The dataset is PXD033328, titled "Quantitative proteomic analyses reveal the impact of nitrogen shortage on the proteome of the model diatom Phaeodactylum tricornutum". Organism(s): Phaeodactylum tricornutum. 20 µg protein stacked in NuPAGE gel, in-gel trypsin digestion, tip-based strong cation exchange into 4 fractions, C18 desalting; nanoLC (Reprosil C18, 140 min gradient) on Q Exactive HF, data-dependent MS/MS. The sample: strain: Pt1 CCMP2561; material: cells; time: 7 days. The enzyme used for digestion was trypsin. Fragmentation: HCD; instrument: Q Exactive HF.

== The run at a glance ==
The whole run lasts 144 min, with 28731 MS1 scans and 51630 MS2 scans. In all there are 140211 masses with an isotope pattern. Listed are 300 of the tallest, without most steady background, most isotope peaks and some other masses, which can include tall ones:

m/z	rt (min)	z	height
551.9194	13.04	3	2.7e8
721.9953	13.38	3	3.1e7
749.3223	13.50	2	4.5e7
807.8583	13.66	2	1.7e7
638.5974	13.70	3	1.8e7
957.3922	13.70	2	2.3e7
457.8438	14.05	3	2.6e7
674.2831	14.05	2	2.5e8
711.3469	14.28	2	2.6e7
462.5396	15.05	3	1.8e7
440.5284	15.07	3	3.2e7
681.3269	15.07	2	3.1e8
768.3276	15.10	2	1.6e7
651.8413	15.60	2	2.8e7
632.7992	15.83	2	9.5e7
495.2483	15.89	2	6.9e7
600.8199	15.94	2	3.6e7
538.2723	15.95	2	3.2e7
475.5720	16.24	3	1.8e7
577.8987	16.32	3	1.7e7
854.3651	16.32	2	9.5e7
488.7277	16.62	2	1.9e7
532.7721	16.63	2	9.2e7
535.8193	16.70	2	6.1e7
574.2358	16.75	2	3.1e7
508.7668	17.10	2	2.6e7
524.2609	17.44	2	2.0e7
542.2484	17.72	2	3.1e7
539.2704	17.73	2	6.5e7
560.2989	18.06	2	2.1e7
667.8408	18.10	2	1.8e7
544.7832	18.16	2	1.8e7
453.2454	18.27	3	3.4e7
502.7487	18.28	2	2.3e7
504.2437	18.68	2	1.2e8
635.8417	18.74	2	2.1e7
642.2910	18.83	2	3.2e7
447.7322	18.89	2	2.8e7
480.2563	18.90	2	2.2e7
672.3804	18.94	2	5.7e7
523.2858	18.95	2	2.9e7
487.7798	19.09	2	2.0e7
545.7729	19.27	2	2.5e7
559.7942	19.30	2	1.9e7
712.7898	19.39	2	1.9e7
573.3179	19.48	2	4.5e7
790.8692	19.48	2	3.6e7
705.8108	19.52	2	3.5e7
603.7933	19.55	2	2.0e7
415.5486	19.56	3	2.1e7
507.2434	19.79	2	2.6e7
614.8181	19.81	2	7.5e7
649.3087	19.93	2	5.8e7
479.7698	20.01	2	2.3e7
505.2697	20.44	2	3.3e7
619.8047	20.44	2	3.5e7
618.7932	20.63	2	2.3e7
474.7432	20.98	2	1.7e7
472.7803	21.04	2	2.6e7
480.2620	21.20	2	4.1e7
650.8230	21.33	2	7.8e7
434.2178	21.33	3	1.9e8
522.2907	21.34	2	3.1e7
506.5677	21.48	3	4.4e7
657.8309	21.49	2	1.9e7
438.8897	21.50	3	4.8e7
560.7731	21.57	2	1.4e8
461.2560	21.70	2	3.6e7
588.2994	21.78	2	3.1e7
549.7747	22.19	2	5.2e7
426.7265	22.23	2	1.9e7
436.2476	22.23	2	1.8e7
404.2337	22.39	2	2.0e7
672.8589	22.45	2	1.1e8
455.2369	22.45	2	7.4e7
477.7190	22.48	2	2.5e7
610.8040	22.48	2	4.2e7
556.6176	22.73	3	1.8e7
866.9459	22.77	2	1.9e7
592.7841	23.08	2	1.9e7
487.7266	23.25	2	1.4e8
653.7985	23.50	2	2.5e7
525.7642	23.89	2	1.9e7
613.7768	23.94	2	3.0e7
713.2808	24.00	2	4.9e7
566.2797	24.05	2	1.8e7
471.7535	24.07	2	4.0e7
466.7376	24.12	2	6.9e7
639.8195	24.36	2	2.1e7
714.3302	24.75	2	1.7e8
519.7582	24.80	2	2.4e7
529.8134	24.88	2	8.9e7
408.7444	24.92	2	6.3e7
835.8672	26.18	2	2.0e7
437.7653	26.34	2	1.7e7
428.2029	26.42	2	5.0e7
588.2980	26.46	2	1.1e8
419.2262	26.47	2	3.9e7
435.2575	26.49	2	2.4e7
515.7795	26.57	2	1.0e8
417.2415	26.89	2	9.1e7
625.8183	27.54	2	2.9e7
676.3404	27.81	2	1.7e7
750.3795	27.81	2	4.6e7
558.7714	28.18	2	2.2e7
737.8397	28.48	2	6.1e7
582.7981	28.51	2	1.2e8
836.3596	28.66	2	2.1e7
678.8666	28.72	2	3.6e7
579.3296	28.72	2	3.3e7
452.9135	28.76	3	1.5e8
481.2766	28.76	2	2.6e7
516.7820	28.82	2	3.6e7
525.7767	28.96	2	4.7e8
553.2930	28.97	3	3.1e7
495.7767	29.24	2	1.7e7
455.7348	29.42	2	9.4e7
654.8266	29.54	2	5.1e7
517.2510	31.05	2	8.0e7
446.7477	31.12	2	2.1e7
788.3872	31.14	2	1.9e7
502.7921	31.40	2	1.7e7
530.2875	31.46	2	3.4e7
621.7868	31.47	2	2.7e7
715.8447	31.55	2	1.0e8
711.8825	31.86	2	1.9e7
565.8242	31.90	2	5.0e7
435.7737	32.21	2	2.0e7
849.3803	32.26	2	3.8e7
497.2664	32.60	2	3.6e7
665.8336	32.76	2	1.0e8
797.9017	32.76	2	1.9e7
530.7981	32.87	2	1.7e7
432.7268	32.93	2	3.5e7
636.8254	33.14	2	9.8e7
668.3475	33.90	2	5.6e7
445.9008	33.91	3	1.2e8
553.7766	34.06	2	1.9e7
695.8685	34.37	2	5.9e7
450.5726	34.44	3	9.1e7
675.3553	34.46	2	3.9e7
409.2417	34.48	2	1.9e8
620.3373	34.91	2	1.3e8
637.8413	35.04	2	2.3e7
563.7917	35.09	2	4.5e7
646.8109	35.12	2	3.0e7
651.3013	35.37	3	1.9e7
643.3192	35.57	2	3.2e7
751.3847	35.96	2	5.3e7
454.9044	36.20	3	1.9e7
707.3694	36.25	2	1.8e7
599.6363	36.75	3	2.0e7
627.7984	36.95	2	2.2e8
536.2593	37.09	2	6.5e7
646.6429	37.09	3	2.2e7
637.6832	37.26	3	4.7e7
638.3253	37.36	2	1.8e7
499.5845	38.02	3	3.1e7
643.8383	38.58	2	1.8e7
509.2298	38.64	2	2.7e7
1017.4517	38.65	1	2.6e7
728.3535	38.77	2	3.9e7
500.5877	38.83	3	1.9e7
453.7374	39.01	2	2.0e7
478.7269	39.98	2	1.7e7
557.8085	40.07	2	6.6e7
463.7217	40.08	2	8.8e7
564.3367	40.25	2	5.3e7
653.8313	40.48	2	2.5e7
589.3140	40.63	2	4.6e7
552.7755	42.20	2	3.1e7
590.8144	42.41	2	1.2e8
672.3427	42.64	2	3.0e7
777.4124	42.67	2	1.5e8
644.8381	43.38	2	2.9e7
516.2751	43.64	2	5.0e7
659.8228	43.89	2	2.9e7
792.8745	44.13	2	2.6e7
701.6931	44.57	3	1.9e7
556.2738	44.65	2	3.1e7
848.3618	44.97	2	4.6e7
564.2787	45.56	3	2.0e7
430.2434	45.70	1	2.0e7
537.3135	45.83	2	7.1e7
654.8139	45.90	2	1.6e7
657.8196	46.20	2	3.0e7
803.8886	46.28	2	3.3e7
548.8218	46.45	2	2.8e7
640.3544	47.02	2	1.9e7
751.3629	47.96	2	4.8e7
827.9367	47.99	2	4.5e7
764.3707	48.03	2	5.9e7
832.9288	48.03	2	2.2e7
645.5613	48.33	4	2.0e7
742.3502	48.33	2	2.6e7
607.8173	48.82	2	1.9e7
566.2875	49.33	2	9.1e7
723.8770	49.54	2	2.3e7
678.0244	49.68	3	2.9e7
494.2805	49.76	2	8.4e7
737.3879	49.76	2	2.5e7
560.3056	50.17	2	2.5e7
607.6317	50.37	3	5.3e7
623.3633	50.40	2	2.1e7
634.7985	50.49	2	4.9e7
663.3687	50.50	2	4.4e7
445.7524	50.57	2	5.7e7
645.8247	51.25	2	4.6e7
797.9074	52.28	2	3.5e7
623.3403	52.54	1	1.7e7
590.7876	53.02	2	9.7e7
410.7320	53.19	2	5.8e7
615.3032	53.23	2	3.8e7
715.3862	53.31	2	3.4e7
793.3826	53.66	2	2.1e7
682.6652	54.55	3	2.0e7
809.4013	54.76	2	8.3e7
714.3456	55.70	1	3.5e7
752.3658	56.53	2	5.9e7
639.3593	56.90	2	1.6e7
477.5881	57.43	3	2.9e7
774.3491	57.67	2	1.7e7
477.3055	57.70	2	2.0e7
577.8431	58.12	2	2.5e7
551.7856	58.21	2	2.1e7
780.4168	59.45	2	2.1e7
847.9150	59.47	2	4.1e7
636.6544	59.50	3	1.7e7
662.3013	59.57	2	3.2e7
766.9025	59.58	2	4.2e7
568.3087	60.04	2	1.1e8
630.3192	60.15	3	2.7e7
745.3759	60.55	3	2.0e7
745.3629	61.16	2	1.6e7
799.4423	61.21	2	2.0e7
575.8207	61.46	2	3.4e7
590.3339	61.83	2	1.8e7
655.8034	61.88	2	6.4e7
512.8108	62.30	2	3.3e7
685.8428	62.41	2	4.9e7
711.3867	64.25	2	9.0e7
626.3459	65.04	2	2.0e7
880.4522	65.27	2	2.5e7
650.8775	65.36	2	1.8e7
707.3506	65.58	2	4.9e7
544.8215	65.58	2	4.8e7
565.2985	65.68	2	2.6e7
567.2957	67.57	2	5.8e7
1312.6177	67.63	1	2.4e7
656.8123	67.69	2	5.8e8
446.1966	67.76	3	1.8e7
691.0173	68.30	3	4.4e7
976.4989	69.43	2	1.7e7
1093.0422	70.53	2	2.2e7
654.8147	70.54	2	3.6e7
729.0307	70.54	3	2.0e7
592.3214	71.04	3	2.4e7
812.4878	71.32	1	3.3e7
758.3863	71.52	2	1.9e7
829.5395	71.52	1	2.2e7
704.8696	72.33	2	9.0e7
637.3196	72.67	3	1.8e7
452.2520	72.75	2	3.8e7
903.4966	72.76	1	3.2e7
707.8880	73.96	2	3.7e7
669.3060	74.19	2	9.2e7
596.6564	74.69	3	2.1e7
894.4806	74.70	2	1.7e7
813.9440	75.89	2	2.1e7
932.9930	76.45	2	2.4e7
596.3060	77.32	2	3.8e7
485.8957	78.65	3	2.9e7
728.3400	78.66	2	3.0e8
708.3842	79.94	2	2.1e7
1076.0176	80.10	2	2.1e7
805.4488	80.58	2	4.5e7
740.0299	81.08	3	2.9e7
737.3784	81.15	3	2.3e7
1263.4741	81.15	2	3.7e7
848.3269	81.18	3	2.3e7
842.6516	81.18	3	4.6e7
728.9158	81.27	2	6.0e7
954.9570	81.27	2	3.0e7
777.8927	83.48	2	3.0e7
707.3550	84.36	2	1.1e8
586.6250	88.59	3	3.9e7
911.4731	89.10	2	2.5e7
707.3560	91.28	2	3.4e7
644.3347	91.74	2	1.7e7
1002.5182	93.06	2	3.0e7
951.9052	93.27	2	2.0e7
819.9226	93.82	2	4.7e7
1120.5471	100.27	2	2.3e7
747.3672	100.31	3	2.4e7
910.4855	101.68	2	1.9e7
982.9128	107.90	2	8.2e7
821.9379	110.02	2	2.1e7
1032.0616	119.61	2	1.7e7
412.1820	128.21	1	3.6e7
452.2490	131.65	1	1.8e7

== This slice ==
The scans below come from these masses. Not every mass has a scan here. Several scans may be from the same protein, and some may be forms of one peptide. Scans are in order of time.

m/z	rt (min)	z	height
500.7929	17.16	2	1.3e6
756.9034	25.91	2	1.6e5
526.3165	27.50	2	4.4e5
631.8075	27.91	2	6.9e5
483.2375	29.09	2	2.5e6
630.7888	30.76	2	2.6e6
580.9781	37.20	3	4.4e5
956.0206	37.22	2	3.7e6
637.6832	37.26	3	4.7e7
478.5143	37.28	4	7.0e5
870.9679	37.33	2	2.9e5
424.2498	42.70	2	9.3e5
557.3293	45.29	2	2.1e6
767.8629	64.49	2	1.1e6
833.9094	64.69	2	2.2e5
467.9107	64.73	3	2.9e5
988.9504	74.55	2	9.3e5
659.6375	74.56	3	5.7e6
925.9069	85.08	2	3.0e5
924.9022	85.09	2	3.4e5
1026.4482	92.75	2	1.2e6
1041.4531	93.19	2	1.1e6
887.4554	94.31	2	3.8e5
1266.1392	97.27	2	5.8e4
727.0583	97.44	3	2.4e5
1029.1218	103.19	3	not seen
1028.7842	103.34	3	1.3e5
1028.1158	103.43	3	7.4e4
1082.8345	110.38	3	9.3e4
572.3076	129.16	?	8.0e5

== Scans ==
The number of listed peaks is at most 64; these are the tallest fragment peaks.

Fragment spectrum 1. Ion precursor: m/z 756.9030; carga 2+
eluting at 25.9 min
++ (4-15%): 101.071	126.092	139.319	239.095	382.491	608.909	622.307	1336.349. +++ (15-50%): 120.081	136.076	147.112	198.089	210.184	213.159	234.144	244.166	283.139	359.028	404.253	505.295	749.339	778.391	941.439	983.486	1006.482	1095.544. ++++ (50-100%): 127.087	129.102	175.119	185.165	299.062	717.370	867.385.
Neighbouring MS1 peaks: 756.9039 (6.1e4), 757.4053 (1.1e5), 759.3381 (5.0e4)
Best hit: not identified

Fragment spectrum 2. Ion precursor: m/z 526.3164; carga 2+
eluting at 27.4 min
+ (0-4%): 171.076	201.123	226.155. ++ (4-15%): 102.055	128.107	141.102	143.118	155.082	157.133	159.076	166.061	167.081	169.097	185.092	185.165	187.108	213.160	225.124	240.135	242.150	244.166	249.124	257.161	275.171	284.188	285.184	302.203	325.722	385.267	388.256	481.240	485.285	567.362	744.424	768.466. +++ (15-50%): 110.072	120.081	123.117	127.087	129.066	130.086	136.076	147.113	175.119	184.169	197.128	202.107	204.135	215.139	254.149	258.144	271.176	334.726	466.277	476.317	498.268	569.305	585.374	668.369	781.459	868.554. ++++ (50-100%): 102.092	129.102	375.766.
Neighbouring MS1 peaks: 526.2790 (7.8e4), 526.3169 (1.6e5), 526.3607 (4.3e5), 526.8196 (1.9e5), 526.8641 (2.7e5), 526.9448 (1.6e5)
Best hit: VK[Carbamyl]IVAPPER
Estimated probability: 0.85
Also possible: none in contention
What each peak is: y7 = 781.459 | y1 = 175.119 | y6 = 668.369 | y4 = 498.268 | y5 = 569.305 | b2 = 271.176 | b2-NH3 = 254.149 | imm E = 102.055 | y4-NH3 = 481.240

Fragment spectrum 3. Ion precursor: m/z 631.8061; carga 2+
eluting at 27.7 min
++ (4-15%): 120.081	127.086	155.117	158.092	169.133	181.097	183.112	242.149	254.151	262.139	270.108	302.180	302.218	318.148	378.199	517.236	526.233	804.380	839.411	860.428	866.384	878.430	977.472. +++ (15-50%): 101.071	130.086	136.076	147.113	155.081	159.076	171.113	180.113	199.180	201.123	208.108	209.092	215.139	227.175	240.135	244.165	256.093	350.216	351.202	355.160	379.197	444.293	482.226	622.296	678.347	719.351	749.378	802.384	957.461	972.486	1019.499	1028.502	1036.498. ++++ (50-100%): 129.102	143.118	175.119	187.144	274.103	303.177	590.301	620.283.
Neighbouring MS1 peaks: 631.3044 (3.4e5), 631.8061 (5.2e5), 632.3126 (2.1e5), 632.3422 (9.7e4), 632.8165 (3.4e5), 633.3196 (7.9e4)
Best hit: QPGIM[Oxidation]VGMEQR picked at isotope +1
Estimated probability: 0.99
Also possible: none in contention
What each peak is: y5 = 620.283 | y1 = 175.119 | y2 = 303.177 | y7-CH4SO = 802.384 | b2-H2O = 208.108 | y6 = 719.351 | b4-NH3 = 379.197 | y9 = 1036.498 | precursor-H2O++ = 622.296 | b2-NH3 = 209.092 | a1 = 101.071 | y7 = 866.384 | b5-NH3 = 526.233 | y1-NH3 = 158.092 | int(GIM[Oxidation]) = 318.148

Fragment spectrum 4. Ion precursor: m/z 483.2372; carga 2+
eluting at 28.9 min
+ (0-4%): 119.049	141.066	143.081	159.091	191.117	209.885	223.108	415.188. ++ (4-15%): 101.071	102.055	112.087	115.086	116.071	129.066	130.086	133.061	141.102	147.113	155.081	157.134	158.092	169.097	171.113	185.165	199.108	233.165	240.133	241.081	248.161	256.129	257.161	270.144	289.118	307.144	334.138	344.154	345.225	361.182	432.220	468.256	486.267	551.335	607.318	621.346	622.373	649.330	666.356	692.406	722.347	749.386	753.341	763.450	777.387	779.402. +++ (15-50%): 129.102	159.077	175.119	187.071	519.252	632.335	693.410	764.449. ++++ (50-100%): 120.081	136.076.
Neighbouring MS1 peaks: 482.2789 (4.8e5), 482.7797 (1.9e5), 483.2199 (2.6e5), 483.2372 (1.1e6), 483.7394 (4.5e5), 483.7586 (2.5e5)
Best hit: DAFLSAGER
Estimated probability: 0.99
Also possible: none in contention
What each peak is: imm F = 120.081 | y5 = 519.252 | y1 = 175.119 | y6 = 632.335 | a2 = 159.077 | b2 = 187.071 | y1-NH3 = 158.092 | y7 = 779.402 | imm E = 102.055 | y4 = 432.220 | y3 = 361.182 | b3 = 334.138 | y3-NH3 = 344.154 | imm R-NH3 = 112.087 | y4-NH3 = 415.188

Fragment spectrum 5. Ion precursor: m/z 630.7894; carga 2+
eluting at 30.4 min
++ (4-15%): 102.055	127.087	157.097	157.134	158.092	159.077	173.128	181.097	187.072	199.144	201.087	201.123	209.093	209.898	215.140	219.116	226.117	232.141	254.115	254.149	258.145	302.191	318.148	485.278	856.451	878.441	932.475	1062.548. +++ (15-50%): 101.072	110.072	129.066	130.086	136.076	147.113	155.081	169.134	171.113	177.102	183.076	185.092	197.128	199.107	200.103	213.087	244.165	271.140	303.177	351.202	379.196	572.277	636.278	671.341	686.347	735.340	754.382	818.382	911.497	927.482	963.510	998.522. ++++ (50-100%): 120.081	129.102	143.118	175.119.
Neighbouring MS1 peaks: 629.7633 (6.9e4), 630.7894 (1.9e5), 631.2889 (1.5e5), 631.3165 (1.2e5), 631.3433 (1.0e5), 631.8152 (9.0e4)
Best hit: [Gln->pyro-Glu]-QPGIM[Oxidation]VGM[Oxidation]EQR
Estimated probability: 0.99
Also possible: none in contention
What each peak is: y1 = 175.119 | b4 = 379.196 | a4 = 351.202 | y6-CH4SO = 671.341 | y5-CH4SO = 572.277 | y5 = 636.278 | y6 = 735.340 | y7-CH4SO = 818.382 | y2 = 303.177 | imm Q = 101.072 | imm E = 102.055 | b2 = 209.093 | a2 = 181.097 | y1-NH3 = 158.092

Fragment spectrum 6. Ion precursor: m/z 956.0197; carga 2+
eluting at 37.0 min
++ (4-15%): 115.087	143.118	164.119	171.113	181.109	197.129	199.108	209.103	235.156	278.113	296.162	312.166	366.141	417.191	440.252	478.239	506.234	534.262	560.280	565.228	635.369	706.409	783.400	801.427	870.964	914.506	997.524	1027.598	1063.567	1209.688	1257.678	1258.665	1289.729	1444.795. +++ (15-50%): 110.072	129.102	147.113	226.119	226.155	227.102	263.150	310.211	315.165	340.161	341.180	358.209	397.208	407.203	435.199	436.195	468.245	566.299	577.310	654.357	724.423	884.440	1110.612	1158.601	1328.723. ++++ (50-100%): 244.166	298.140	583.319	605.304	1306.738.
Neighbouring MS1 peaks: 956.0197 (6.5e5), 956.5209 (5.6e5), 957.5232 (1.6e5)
Best hit: VAPEAHPVLLTEAPQNPK
Estimated probability: 0.99
Also possible: none in contention
What each peak is: y12 = 1306.738 | y5 = 583.319 | y2 = 244.166 | b6 = 605.304 | int(APE) = 298.140 | imm H = 110.072 | int(PQN) = 340.161 | a6 = 577.310 | int(PEAH) = 435.199 | y6 = 654.357 | int(PE) = 227.102 | y3 = 358.209 | b13 = 1328.723 | y5-NH3 = 566.299 | y2-H2O = 226.155 | int(PQ) = 226.119 | y8 = 884.440 | y1-H2O = 129.102 | y10 = 1110.612 | int(PVL) = 310.211 | y3-NH3 = 341.180 | b5 = 468.245 | y1 = 147.113 | b4 = 397.208 | int(AH) = 209.103 | y9 = 997.524 | a5 = 440.252 | y16++ = 870.964 | b9 = 914.506 | int(AH-CO) = 181.109 | int(PE-CO) = 199.108 | b8 = 801.427 | int(PV) = 197.129 | b12 = 1257.678 | y7 = 783.400 | b10 = 1027.598 | y11 = 1209.688 | b2 = 171.113 | a2 = 143.118

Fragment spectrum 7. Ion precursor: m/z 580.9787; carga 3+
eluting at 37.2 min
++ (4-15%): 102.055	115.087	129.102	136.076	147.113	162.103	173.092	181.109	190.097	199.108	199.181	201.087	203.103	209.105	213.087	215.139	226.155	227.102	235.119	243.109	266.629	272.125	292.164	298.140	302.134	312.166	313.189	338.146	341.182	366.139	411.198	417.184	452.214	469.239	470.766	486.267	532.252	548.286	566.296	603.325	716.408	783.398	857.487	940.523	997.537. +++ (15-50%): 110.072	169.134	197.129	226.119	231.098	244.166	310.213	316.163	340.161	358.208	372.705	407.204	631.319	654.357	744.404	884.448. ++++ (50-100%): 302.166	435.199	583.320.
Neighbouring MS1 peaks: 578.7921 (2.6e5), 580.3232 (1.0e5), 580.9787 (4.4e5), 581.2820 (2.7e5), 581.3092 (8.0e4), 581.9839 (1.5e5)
Relative to scan 6, the neutral mass is about 170.11 Da lighter. The two peak together, so the shorter may have broken off the longer in the ion source. Shared peaks include that scan's y1, y2, y3, y5, y6, y7, y8 and y9. Moved by the same mass: that scan's b4 to 227.102 (b2 here), b5 to 298.140 (b3 here), b6 to 435.199 (b4 here), b8 to 631.319 (b6 here), b9 to 744.404 (b7 here).
Best hit: PEAHPVLLTEAPQNPK
Estimated probability: 0.99
Also possible: none in contention
What each peak is: y5 = 583.320 | b4 = 435.199 | int(PQN) = 340.161 | b6++ = 316.163 | b6 = 631.319 | b7++ = 372.705 | y6 = 654.357 | a4 = 407.204 | b7 = 744.404 | y3 = 358.208 | y2 = 244.166 | int(PV-CO) = 169.134 | int(PQ) = 226.119 | y8 = 884.448 | imm H = 110.072 | int(PV) = 197.129 | int(PVL) = 310.213 | int(TE) = 231.098 | y5++ = 292.164 | imm E = 102.055 | y7 = 783.398 | y3-NH3 = 341.182 | a2 = 199.108 | b3 = 298.140 | int(TE-CO) = 203.103 | b5 = 532.252 | b8 = 857.487 | a6 = 603.325 | a7 = 716.408 | y5-NH3 = 566.296 | b2 = 227.102 | int(AH-CO) = 181.109 | y1-H2O = 129.102 | int(APQN) = 411.198 | b9-H2O = 940.523 | y1 = 147.113 | b5++ = 266.629 | int(EAH) = 338.146 | y4 = 486.267 | int(EA) = 201.087 | b9-H2O++ = 470.766 | y2-H2O = 226.155 | y4-NH3 = 469.239 | int(AH) = 209.105 | int(EA-CO) = 173.092 | int(TEA) = 302.134 | int(HP) = 235.119 | y9 = 997.537 | int(LT) = 215.139 | int(QN) = 243.109 | b4-H2O = 417.184 | int(TE-H2O) = 213.087

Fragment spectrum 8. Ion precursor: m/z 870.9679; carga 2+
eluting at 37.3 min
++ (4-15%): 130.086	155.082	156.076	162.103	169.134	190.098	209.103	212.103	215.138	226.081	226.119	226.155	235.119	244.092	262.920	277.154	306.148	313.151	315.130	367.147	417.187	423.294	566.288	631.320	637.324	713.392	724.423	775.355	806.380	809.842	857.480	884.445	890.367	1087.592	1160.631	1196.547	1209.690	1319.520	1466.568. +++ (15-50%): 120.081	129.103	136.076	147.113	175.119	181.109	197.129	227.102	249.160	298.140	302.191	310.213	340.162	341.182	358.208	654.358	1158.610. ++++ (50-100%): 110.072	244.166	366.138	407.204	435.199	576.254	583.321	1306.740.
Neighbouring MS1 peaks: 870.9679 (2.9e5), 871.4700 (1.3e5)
The same neutral mass as scan 7, at another charge and at about the same time. Shared peaks include scan 7's b6, b8, y1, y2, y3, y5, y6 and y8.
Best hit: PEAHPVLLTEAPQNPK
Estimated probability: 0.99
Also possible: none in contention
What each peak is: y5 = 583.321 | y2 = 244.166 | imm H = 110.072 | a4 = 407.204 | b4 = 435.199 | y12 = 1306.740 | b3 = 298.140 | int(PQN) = 340.162 | int(AH-CO) = 181.109 | y1-H2O = 129.103 | y1 = 147.113 | y3 = 358.208 | b11 = 1158.610 | y6 = 654.358 | int(PV) = 197.129 | int(PVL) = 310.213 | b2 = 227.102 | y3-NH3 = 341.182 | b8 = 857.480 | y1-NH3 = 130.086 | int(PV-CO) = 169.134 | int(AH) = 209.103 | y8 = 884.445 | int(PQ) = 226.119 | b6 = 631.320 | y5-NH3 = 566.288 | int(NP) = 212.103 | y11 = 1209.690 | b10 = 1087.592 | int(HP) = 235.119 | int(LT) = 215.138 | y13-H2O++ = 713.392 | y2-H2O = 226.155 | b4-H2O = 417.187 | y6-NH3 = 637.324 | int(PVLL) = 423.294

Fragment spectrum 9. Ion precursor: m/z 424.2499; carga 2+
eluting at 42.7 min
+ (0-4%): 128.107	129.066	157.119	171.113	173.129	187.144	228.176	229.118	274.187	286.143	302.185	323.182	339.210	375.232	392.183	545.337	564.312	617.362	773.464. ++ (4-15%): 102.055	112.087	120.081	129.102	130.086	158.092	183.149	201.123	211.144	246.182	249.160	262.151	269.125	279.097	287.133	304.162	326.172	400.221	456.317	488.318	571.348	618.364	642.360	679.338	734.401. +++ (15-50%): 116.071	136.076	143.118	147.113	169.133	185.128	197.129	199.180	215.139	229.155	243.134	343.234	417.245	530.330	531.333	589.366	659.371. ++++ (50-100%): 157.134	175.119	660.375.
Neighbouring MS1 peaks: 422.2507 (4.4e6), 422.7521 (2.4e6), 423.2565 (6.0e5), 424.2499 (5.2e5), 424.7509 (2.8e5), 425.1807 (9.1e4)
Best hit: IYDLPVK
Estimated probability: 0.99
Also possible: none in contention
What each peak is: y3 = 343.234 | imm Y = 136.076 | y1 = 147.113 | y2-NH3 = 229.155 | y4 = 456.317 | a2 = 249.160 | y1-H2O = 129.102 | y1-NH3 = 130.086 | y6 = 734.401 | y5 = 571.348 | y2 = 246.182 | int(DLP) = 326.172 | b3 = 392.183

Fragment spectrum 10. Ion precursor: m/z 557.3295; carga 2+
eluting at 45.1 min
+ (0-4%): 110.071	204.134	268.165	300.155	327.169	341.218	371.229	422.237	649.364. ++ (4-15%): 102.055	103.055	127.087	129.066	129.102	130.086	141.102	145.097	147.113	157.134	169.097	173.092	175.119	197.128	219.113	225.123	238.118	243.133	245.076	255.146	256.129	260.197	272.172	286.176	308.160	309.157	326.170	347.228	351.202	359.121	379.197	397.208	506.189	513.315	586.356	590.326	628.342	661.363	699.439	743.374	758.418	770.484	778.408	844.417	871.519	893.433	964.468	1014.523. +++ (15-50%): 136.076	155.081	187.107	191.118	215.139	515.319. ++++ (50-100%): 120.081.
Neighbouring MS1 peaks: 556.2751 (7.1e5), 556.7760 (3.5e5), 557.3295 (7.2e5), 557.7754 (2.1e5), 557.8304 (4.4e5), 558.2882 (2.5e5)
Best hit: EITALAPASIK
Estimated probability: 0.99
Also possible: none in contention
What each peak is: a2 = 215.139 | y5 = 515.319 | y1-H2O = 129.102 | y6 = 586.356 | y1 = 147.113 | b3-H2O = 326.170 | b2 = 243.133 | y7 = 699.439 | y1-NH3 = 130.086 | a1 = 102.055 | b2-H2O = 225.123 | y2 = 260.197 | int(PAS) = 256.129 | y9 = 871.519 | y3 = 347.228 | y8 = 770.484 | int(ITA) = 286.176 | b4-H2O = 397.208 | int(PAS-H2O) = 238.118 | int(ITA-H2O) = 268.165 | y7-H2O++ = 341.218

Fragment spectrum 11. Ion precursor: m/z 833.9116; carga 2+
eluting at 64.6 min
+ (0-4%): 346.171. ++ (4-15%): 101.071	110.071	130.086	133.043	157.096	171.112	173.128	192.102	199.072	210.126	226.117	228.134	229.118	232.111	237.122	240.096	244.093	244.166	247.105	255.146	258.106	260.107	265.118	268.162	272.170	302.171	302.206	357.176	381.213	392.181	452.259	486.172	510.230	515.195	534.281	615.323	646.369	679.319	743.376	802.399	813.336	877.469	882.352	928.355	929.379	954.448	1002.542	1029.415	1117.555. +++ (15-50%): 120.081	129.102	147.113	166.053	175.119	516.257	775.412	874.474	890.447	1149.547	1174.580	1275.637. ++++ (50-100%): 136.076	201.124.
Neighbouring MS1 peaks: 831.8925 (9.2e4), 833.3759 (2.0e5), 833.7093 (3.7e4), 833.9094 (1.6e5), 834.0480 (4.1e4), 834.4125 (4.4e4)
Best hit: DIYTGDQVEIC[Carbamidomethyl]VVR
Estimated probability: 0.99
Also possible: none in contention
What each peak is: imm Y = 136.076 | a2 = 201.124 | y1 = 175.119 | y10 = 1174.580 | y6 = 775.412 | y7 = 874.474 | y11 = 1275.637 | y4-NH3 = 516.257 | b2 = 229.118 | int(C[Carbamidomethyl]V-CO) = 232.111 | y5 = 646.369 | imm Q = 101.071 | y8 = 1002.542 | imm C(cam) = 133.043 | y9 = 1117.555 | int(C[Carbamidomethyl]V) = 260.107 | int(DQ) = 244.093 | int(YT-CO) = 237.122 | int(YT) = 265.118 | b3 = 392.181 | int(QVE) = 357.176 | int(QV) = 228.134

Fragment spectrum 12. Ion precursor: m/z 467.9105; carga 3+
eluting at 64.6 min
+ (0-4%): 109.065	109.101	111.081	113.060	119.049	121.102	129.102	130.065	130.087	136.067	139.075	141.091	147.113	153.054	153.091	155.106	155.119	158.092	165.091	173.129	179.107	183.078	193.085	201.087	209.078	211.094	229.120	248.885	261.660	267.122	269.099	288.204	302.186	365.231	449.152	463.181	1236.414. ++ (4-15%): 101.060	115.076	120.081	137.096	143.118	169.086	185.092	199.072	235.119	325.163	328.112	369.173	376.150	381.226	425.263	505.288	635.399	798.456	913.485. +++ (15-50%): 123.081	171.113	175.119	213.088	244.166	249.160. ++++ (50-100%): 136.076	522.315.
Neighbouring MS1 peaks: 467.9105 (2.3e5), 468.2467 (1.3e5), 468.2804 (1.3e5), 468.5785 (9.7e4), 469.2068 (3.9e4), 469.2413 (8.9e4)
Best hit: YLDPDYLPHLR
Estimated probability: 0.99
Also possible: none in contention
What each peak is: imm Y = 136.076 | y4 = 522.315 | a2 = 249.160 | int(DP) = 213.088 | y1 = 175.119 | int(DPD) = 328.112 | y6 = 798.456 | int(DP-CO) = 185.092 | int(PDY) = 376.150 | int(PH) = 235.119 | y7 = 913.485 | y5 = 635.399 | y4-NH3 = 505.288 | y3 = 425.263 | y4++ = 261.660 | y2 = 288.204 | int(LD) = 229.120 | y1-NH3 = 158.092

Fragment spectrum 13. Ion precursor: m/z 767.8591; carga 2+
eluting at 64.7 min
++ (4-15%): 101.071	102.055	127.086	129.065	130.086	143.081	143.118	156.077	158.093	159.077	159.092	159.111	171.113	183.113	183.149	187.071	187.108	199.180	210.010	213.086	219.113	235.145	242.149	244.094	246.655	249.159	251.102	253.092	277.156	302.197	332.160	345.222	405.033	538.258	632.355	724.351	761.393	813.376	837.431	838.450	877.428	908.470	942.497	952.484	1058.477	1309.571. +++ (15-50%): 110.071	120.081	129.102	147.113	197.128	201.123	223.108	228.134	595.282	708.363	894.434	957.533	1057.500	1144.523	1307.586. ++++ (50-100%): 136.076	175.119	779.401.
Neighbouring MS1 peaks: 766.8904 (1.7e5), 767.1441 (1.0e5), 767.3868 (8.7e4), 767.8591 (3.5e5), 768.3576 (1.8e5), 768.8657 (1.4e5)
Best hit: GAVYSYDAIGSFER
Estimated probability: 0.99
Also possible: none in contention
What each peak is: imm Y = 136.076 | y1 = 175.119 | y7 = 779.401 | y5 = 595.282 | y10 = 1144.523 | b3 = 228.134 | y8 = 894.434 | imm F = 120.081 | y9 = 1057.500 | y11 = 1307.586 | y6 = 708.363 | int(YS-CO) = 223.108 | int(AV-CO) = 143.118 | a2 = 101.071 | imm E = 102.055 | y1-NH3 = 158.093 | int(YS) = 251.102 | int(AIG) = 242.149 | b2 = 129.065 | int(DA) = 187.071 | int(DA-CO) = 159.077 | y7-H2O = 761.393 | int(AV) = 171.113 | y4 = 538.258

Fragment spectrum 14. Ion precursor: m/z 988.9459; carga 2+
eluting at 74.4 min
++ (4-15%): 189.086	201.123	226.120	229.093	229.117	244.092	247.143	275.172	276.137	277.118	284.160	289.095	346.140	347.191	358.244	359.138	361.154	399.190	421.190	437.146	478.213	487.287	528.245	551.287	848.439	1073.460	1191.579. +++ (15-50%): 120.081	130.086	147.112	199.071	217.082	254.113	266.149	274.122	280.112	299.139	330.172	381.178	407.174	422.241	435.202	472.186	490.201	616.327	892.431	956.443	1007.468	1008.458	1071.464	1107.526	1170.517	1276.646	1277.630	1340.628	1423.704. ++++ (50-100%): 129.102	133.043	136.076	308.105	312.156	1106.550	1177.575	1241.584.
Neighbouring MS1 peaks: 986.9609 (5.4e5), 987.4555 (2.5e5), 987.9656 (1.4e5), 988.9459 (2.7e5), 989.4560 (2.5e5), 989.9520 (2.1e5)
Best hit: ESLC[Carbamidomethyl]FVAVDFEEEM[Oxidation]KK
Estimated probability: 0.90
Also possible: none in contention
What each peak is: imm C(cam) = 133.043 | y10-CH4SO = 1177.575 | y10 = 1241.584 | b3-H2O = 312.156 | y1-H2O = 129.102 | y11-CH4SO = 1276.646 | y8-CH4SO = 1007.468 | b2-H2O = 199.071 | imm F = 120.081 | y8 = 1071.464 | b4-H2O = 472.186 | y11 = 1340.628 | int(C[Carbamidomethyl]FV) = 407.174 | y1 = 147.112 | y12-CH4SO = 1423.704 | b2 = 217.082 | y5-CH4SO = 616.327 | b4 = 490.201 | y1-NH3 = 130.086 | y7 = 956.443 | y9 = 1170.517 | y3 = 422.241 | b3 = 330.172 | y3-CH4SO = 358.244 | y4 = 551.287 | int(SLC[Carbamidomethyl]) = 361.154 | int(LC[Carbamidomethyl]F) = 421.190 | y4-CH4SO = 487.287 | int(C[Carbamidomethyl]FVA) = 478.213 | a2 = 189.086

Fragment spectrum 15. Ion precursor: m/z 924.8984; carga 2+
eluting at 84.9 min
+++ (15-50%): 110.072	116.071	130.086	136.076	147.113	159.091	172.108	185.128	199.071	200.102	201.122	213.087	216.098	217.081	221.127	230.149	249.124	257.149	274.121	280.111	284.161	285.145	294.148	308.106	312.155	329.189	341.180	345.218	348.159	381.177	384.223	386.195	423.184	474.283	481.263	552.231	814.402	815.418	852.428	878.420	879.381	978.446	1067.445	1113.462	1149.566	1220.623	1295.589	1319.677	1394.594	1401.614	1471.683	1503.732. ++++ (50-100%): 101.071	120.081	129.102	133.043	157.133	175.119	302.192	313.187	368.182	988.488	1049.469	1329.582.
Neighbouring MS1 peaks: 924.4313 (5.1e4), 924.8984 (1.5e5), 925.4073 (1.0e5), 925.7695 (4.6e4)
Compared with scan 14, the neutral mass is about 128.10 Da lighter. Recurring here: scan 14's b2 and y1. Moved by the same mass: scan 14's y3 to 294.148 (y2 here), y4 to 423.184 (y3 here).
Best hit: ESLC[Carbamidomethyl]FVAVDFEEEM[Oxidation]K
Estimated probability: 0.65
Also possible: none in contention
What each peak is: imm F = 120.081 | imm C(cam) = 133.043 | y9-CH4SO = 1049.469 | y1-H2O = 129.102 | b2-H2O = 199.071 | b3-H2O = 312.155 | y2 = 294.148 | y9 = 1113.462 | y4 = 552.231 | y1-NH3 = 130.086 | b2 = 217.081 | y2-CH4SO = 230.149 | y1 = 147.113 | y3 = 423.184

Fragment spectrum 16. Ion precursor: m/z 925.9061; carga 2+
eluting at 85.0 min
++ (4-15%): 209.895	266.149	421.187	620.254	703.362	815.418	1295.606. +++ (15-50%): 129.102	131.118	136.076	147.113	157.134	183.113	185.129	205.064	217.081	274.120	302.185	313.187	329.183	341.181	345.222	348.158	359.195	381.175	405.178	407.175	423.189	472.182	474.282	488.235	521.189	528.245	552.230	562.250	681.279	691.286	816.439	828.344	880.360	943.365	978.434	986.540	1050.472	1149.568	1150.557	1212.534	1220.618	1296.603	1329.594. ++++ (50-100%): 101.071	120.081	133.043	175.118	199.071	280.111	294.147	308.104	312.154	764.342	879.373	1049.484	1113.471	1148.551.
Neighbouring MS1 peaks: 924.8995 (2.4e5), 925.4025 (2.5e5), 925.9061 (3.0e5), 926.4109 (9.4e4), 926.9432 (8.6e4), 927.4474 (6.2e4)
Best hit: ESLC[Carbamidomethyl]FVAVDFEEEM[Oxidation]K picked at isotope +2
Estimated probability: 0.99
Also possible: none in contention
What each peak is: imm C(cam) = 133.043 | y2 = 294.147 | imm F = 120.081 | y7-CH4SO = 879.373 | b3-H2O = 312.154 | b2-H2O = 199.071 | y9 = 1113.471 | y6-CH4SO = 764.342 | y1-H2O = 129.102 | y8-CH4SO = 978.434 | y1 = 147.113 | b2 = 217.081 | int(C[Carbamidomethyl]FV) = 407.175 | y6 = 828.344 | y7 = 943.365 | y4-CH4SO = 488.235 | y4 = 552.230 | y11-CH4SO 13C = 1296.603 | y5 = 681.279 | y7++ = 472.182 | y3-H2O = 405.178 | y3 = 423.189 | y10 = 1212.534 | int(DFEE) = 521.189 | int(LC[Carbamidomethyl]F) = 421.187 | y11-CH4SO = 1295.606

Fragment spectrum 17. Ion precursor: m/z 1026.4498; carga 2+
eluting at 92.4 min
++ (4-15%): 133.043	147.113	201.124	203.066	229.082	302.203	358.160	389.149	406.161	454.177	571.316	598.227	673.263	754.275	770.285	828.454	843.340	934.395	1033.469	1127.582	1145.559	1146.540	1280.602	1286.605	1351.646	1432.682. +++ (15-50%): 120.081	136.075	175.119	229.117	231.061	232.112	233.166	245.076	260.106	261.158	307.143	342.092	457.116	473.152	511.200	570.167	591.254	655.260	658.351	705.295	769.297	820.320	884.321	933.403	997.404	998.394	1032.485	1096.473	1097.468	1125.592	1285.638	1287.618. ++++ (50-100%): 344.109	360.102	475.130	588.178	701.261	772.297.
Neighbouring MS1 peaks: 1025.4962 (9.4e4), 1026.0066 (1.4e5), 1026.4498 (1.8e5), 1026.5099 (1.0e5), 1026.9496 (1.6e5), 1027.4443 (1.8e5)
Best hit: [Acetyl]-ADDEDIAALVIDNGSGM[Oxidation]C[Carbamidomethyl]K
Estimated probability: 0.99
Also possible: none in contention
What each peak is: b5 = 588.178 | int(DDED) = 475.130 | b7 = 772.297 | b6 = 701.261 | int(DDE) = 360.102 | b3 = 344.109 | b4 = 473.152 | y2 = 307.143 | y6 = 655.260 | y9-CH4SO = 933.403 | y6-CH4SO = 591.254 | y7 = 769.297 | b5-H2O = 570.167 | y8 = 884.321 | y4 = 511.200 | y10 13C = 1097.468 | y9 = 997.404 | y7-CH4SO = 705.295 | y8-CH4SO = 820.320 | int(DDE-H2O) = 342.092 | y10 = 1096.473 | b8 = 843.340 | y12 = 1280.602 | a6 = 673.263 | y11-CH4SO = 1145.559 | imm C(cam) = 133.043 | y13 = 1351.646 | b2 = 229.082 | y3 = 454.177 | int(EDI) = 358.160 | y1 = 147.113 | y5 = 598.227

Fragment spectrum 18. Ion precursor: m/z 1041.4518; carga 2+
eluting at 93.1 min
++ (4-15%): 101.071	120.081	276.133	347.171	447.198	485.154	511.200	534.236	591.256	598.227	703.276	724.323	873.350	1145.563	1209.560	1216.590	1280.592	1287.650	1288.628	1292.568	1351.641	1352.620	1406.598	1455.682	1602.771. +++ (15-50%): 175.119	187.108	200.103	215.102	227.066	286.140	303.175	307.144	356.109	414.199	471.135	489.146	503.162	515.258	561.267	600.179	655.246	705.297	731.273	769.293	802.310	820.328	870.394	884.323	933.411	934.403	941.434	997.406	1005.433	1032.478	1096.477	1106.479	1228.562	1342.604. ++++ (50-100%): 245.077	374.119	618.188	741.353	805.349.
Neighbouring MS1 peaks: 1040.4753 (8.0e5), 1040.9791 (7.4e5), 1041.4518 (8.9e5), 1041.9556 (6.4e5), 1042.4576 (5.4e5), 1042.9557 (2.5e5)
Best hit: [Acetyl]-SDEEDIAALVIDNGSGM[Oxidation]C[Carbamidomethyl]K
Estimated probability: 0.99
Also possible: none in contention
What each peak is: b3 = 374.119 | b5 = 618.188 | b2 = 245.077 | b6 = 731.273 | b7 = 802.310 | b4 = 503.162 | int(DEED) = 489.146 | b3-H2O = 356.109 | b5-H2O = 600.179 | b2-H2O = 227.066 | y9-CH4SO = 933.411 | y10-CH4SO = 1032.478 | y2 = 307.144 | y9 = 997.406 | y7-CH4SO = 705.297 | y10 = 1096.477 | y8-CH4SO = 820.328 | y7 = 769.293 | y8 = 884.323 | b8 = 873.350 | y11-CH4SO = 1145.563 | y6-CH4SO = 591.256 | y4 = 511.200 | y12-CH4SO = 1216.590 | y13 = 1351.641 | y11 = 1209.560 | y12 = 1280.592 | a6 = 703.276 | y5 = 598.227 | b4-H2O = 485.154 | y5-CH4SO = 534.236

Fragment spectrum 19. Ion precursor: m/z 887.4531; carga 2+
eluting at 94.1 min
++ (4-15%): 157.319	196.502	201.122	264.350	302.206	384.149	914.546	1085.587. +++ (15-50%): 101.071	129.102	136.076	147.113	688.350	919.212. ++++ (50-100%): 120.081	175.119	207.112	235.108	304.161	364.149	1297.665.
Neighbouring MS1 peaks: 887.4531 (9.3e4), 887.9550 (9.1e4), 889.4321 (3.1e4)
Best hit: SFELPDGNIIVIGN[Deamidated]ER
Estimated probability: 0.98
Also possible: none in contention
What each peak is: a2 = 207.112 | y12 = 1297.665 | b2 = 235.108 | y2 = 304.161 | b3 = 364.149 | imm F = 120.081 | y1 = 175.119 | y6 = 688.350 | y10 = 1085.587 | int(PDGN) = 384.149 | y8 = 914.546

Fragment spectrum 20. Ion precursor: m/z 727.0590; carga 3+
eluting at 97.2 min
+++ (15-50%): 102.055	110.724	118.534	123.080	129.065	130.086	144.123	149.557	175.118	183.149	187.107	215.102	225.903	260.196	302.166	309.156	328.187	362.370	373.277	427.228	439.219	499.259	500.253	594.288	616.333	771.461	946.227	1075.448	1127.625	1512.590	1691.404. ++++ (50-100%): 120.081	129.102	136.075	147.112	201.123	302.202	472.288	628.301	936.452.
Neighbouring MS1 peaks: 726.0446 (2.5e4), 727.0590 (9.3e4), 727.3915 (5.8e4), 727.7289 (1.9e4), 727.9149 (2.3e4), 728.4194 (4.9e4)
Best hit: NRLDEPPNLTAEEVVEILK
Estimated probability: 0.90
Also possible: none in contention
What each peak is: b5 = 628.301 | y1 = 147.112 | b8 = 936.452 | y1-H2O = 129.102 | y2 = 260.196 | b4 = 499.259 | y1-NH3 = 130.086 | int(PPN) = 309.156 | int(EVV) = 328.187 | y3 = 373.277 | imm E = 102.055

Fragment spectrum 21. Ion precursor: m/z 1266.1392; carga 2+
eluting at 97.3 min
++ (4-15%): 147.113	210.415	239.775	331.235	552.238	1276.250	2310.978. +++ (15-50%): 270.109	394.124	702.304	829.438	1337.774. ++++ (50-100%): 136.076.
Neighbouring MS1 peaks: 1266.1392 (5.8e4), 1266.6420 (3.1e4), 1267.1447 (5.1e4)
Best hit: DDYVPGDIGFDPLGLKPSDAQALK
Estimated probability: 0.60
Also possible: none in contention
What each peak is: imm Y = 136.076 | y8 = 829.438 | y13 = 1337.774 | b3 = 394.124 | int(PGD) = 270.109 | y3 = 331.235 | y1 = 147.113

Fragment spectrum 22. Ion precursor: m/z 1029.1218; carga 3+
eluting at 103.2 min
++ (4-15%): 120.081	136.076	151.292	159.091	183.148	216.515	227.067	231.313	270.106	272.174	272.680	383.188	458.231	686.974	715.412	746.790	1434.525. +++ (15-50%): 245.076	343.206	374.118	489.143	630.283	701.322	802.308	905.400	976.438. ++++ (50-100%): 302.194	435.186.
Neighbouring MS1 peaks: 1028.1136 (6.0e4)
Best hit: MADDEDIAALVIDN[Deamidated]GSGMC[Carbamidomethyl]KAGFAGDDAPR picked at isotope +2
Estimated probability: 0.50
Also possible: MADDEDIAALVIDNGSGMC[Carbamidomethyl]KAGFAGDDAPR picked at isotope +3 [0.10]
Deamidation and a 13C precursor both add about 1 Da.
What each peak is (top candidate): y7 = 701.322 | y9 = 905.400 | y10 = 976.438 | y6 = 630.283 | y3 = 343.206 | y2 = 272.174 | imm F = 120.081 | y4 = 458.231

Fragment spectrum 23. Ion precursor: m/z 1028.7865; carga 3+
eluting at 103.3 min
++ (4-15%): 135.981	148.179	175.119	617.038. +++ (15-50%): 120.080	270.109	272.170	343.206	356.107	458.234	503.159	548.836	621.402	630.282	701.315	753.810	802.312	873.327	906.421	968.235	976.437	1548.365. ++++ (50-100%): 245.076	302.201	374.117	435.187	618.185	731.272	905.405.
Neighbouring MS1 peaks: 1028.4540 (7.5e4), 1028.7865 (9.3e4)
Best hit: MADDEDIAALVIDN[Deamidated]GSGMC[Carbamidomethyl]KAGFAGDDAPR picked at isotope +1
Estimated probability: 0.80
Also possible: MADDEDIAALVIDNGSGMC[Carbamidomethyl]KAGFAGDDAPR picked at isotope +2 [0.10]
Deamidation and a 13C precursor both add about 1 Da.
What each peak is (top candidate): y9 = 905.405 | y2 = 272.170 | y10 = 976.437 | y6 = 630.282 | imm F = 120.080 | y7 = 701.315 | y3 = 343.206 | y4 = 458.234 | y1 = 175.119

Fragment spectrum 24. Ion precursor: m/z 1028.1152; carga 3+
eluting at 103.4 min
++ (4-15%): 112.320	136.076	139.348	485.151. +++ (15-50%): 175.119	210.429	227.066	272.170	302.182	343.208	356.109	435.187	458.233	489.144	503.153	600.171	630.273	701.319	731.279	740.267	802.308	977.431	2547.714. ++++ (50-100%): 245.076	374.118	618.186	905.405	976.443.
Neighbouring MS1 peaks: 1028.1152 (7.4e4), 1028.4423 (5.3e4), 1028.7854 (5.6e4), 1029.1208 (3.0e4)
Best hit: MADDEDIAALVIDNGSGMC[Carbamidomethyl]KAGFAGDDAPR
Estimated probability: 0.90
Also possible: none in contention
What each peak is: y9 = 905.405 | y10 = 976.443 | y3 = 343.208 | y4 = 458.233 | y2 = 272.170 | y1 = 175.119 | y7 = 701.319

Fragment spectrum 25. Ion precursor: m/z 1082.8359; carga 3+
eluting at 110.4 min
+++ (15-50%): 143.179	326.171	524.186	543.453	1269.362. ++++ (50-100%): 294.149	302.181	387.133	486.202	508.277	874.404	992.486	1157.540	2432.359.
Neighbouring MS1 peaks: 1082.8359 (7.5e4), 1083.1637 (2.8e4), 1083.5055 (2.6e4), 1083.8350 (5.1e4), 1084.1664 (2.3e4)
Best hit: C[Carbamidomethyl]PEVLFQPNLC[Carbamidomethyl]GLEM[Oxidation]DGIADSTFQTIM[Oxidation]K
Estimated probability: 0.60
Also possible: none in contention
What each peak is: b3 = 387.133 | b4 = 486.202 | y2 = 294.149 | b7 = 874.404 | y10 = 1157.540 | y4 = 508.277 | int(PEV) = 326.171

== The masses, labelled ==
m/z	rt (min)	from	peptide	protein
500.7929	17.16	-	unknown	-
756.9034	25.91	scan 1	unknown	-
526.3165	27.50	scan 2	VK[Carbamyl]IVAPPER	Actin (A0A8J9X3W5)
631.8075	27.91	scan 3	QPGIM[Oxidation]VGMEQR picked at isotope +1	Actin (A0A8J9X3W5)
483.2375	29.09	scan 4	DAFLSAGER	Uncharacterized protein (A0A8J9X942)
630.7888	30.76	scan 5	[Gln->pyro-Glu]-QPGIM[Oxidation]VGM[Oxidation]EQR	Actin (A0A8J9X3W5)
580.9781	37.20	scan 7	PEAHPVLLTEAPQNPK	Actin (A0A8J9X3W5)
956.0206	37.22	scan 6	VAPEAHPVLLTEAPQNPK	Actin (A0A8J9X3W5)
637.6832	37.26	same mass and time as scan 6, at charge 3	VAPEAHPVLLTEAPQNPK	Actin (A0A8J9X3W5)
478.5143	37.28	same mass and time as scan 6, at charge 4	VAPEAHPVLLTEAPQNPK	Actin (A0A8J9X3W5)
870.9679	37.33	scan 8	PEAHPVLLTEAPQNPK	Actin (A0A8J9X3W5)
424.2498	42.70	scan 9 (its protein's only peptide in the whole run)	IYDLPVK	Large ribosomal subunit protein uL23m (A0A8J9S1T4) (rests on one peptide)
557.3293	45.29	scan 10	EITALAPASIK	Actin (A0A8J9X3W5)
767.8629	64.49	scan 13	GAVYSYDAIGSFER	Uncharacterized protein (A0A8J9X942)
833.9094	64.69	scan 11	DIYTGDQVEIC[Carbamidomethyl]VVR	Uncharacterized protein (A0A8J9X942)
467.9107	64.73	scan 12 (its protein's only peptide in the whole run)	YLDPDYLPHLR	FAS1 domain-containing protein (B5Y5J0) (rests on one peptide)
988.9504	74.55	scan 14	ESLC[Carbamidomethyl]FVAVDFEEEM[Oxidation]KK	Actin (A0A8J9X3W5)
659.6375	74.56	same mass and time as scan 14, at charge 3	ESLC[Carbamidomethyl]FVAVDFEEEM[Oxidation]KK	Actin (A0A8J9X3W5)
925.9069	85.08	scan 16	ESLC[Carbamidomethyl]FVAVDFEEEM[Oxidation]K picked at isotope +2	Actin (A0A8J9X3W5)
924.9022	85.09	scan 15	ESLC[Carbamidomethyl]FVAVDFEEEM[Oxidation]K (uncertain)	Actin (A0A8J9X3W5), if the peptide is right
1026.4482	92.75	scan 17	[Acetyl]-ADDEDIAALVIDNGSGM[Oxidation]C[Carbamidomethyl]K	Actin (A0A8J9X3W5)
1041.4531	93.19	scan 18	[Acetyl]-SDEEDIAALVIDNGSGM[Oxidation]C[Carbamidomethyl]K	a variant or close relative of Actin (A0A8J9X3W5)
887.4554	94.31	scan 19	SFELPDGNIIVIGN[Deamidated]ER	Actin (A0A8J9X3W5)
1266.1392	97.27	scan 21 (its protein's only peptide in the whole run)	DDYVPGDIGFDPLGLKPSDAQALK (uncertain)	Uncharacterized protein (A0A8J9X3A5), if the peptide is right (rests on one peptide)
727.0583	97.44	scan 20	NRLDEPPNLTAEEVVEILK	Uncharacterized protein (A0A8J9X942)
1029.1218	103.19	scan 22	MADDEDIAALVIDN[Deamidated]GSGMC[Carbamidomethyl]KAGFAGDDAPR picked at isotope +2 (uncertain)	Actin (A0A8J9X3W5), if the peptide is right
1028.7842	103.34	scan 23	MADDEDIAALVIDN[Deamidated]GSGMC[Carbamidomethyl]KAGFAGDDAPR picked at isotope +1 (uncertain)	Actin (A0A8J9X3W5)
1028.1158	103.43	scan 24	MADDEDIAALVIDNGSGMC[Carbamidomethyl]KAGFAGDDAPR	Actin (A0A8J9X3W5)
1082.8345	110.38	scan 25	C[Carbamidomethyl]PEVLFQPNLC[Carbamidomethyl]GLEM[Oxidation]DGIADSTFQTIM[Oxidation]K (uncertain)	a variant or close relative of Actin (A0A8J9X3W5), if the peptide is right
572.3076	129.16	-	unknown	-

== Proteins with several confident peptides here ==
- Scans 2, 3, 5, 6, 7, 8, 10, 14, 16, 17, 18, 19, 23 and 24: 11 peptides of Actin (PTTT1_LOCUS22685, A0A8J9X3W5) or of its close relatives. Scans 15, 22 and 25 may belong here too.
- Scans 4, 11, 13 and 20: 4 peptides of Uncharacterized protein (PTTT1_LOCUS34366, A0A8J9X942). These scans cover residues 37-50 and 75-116 of its 130 residues.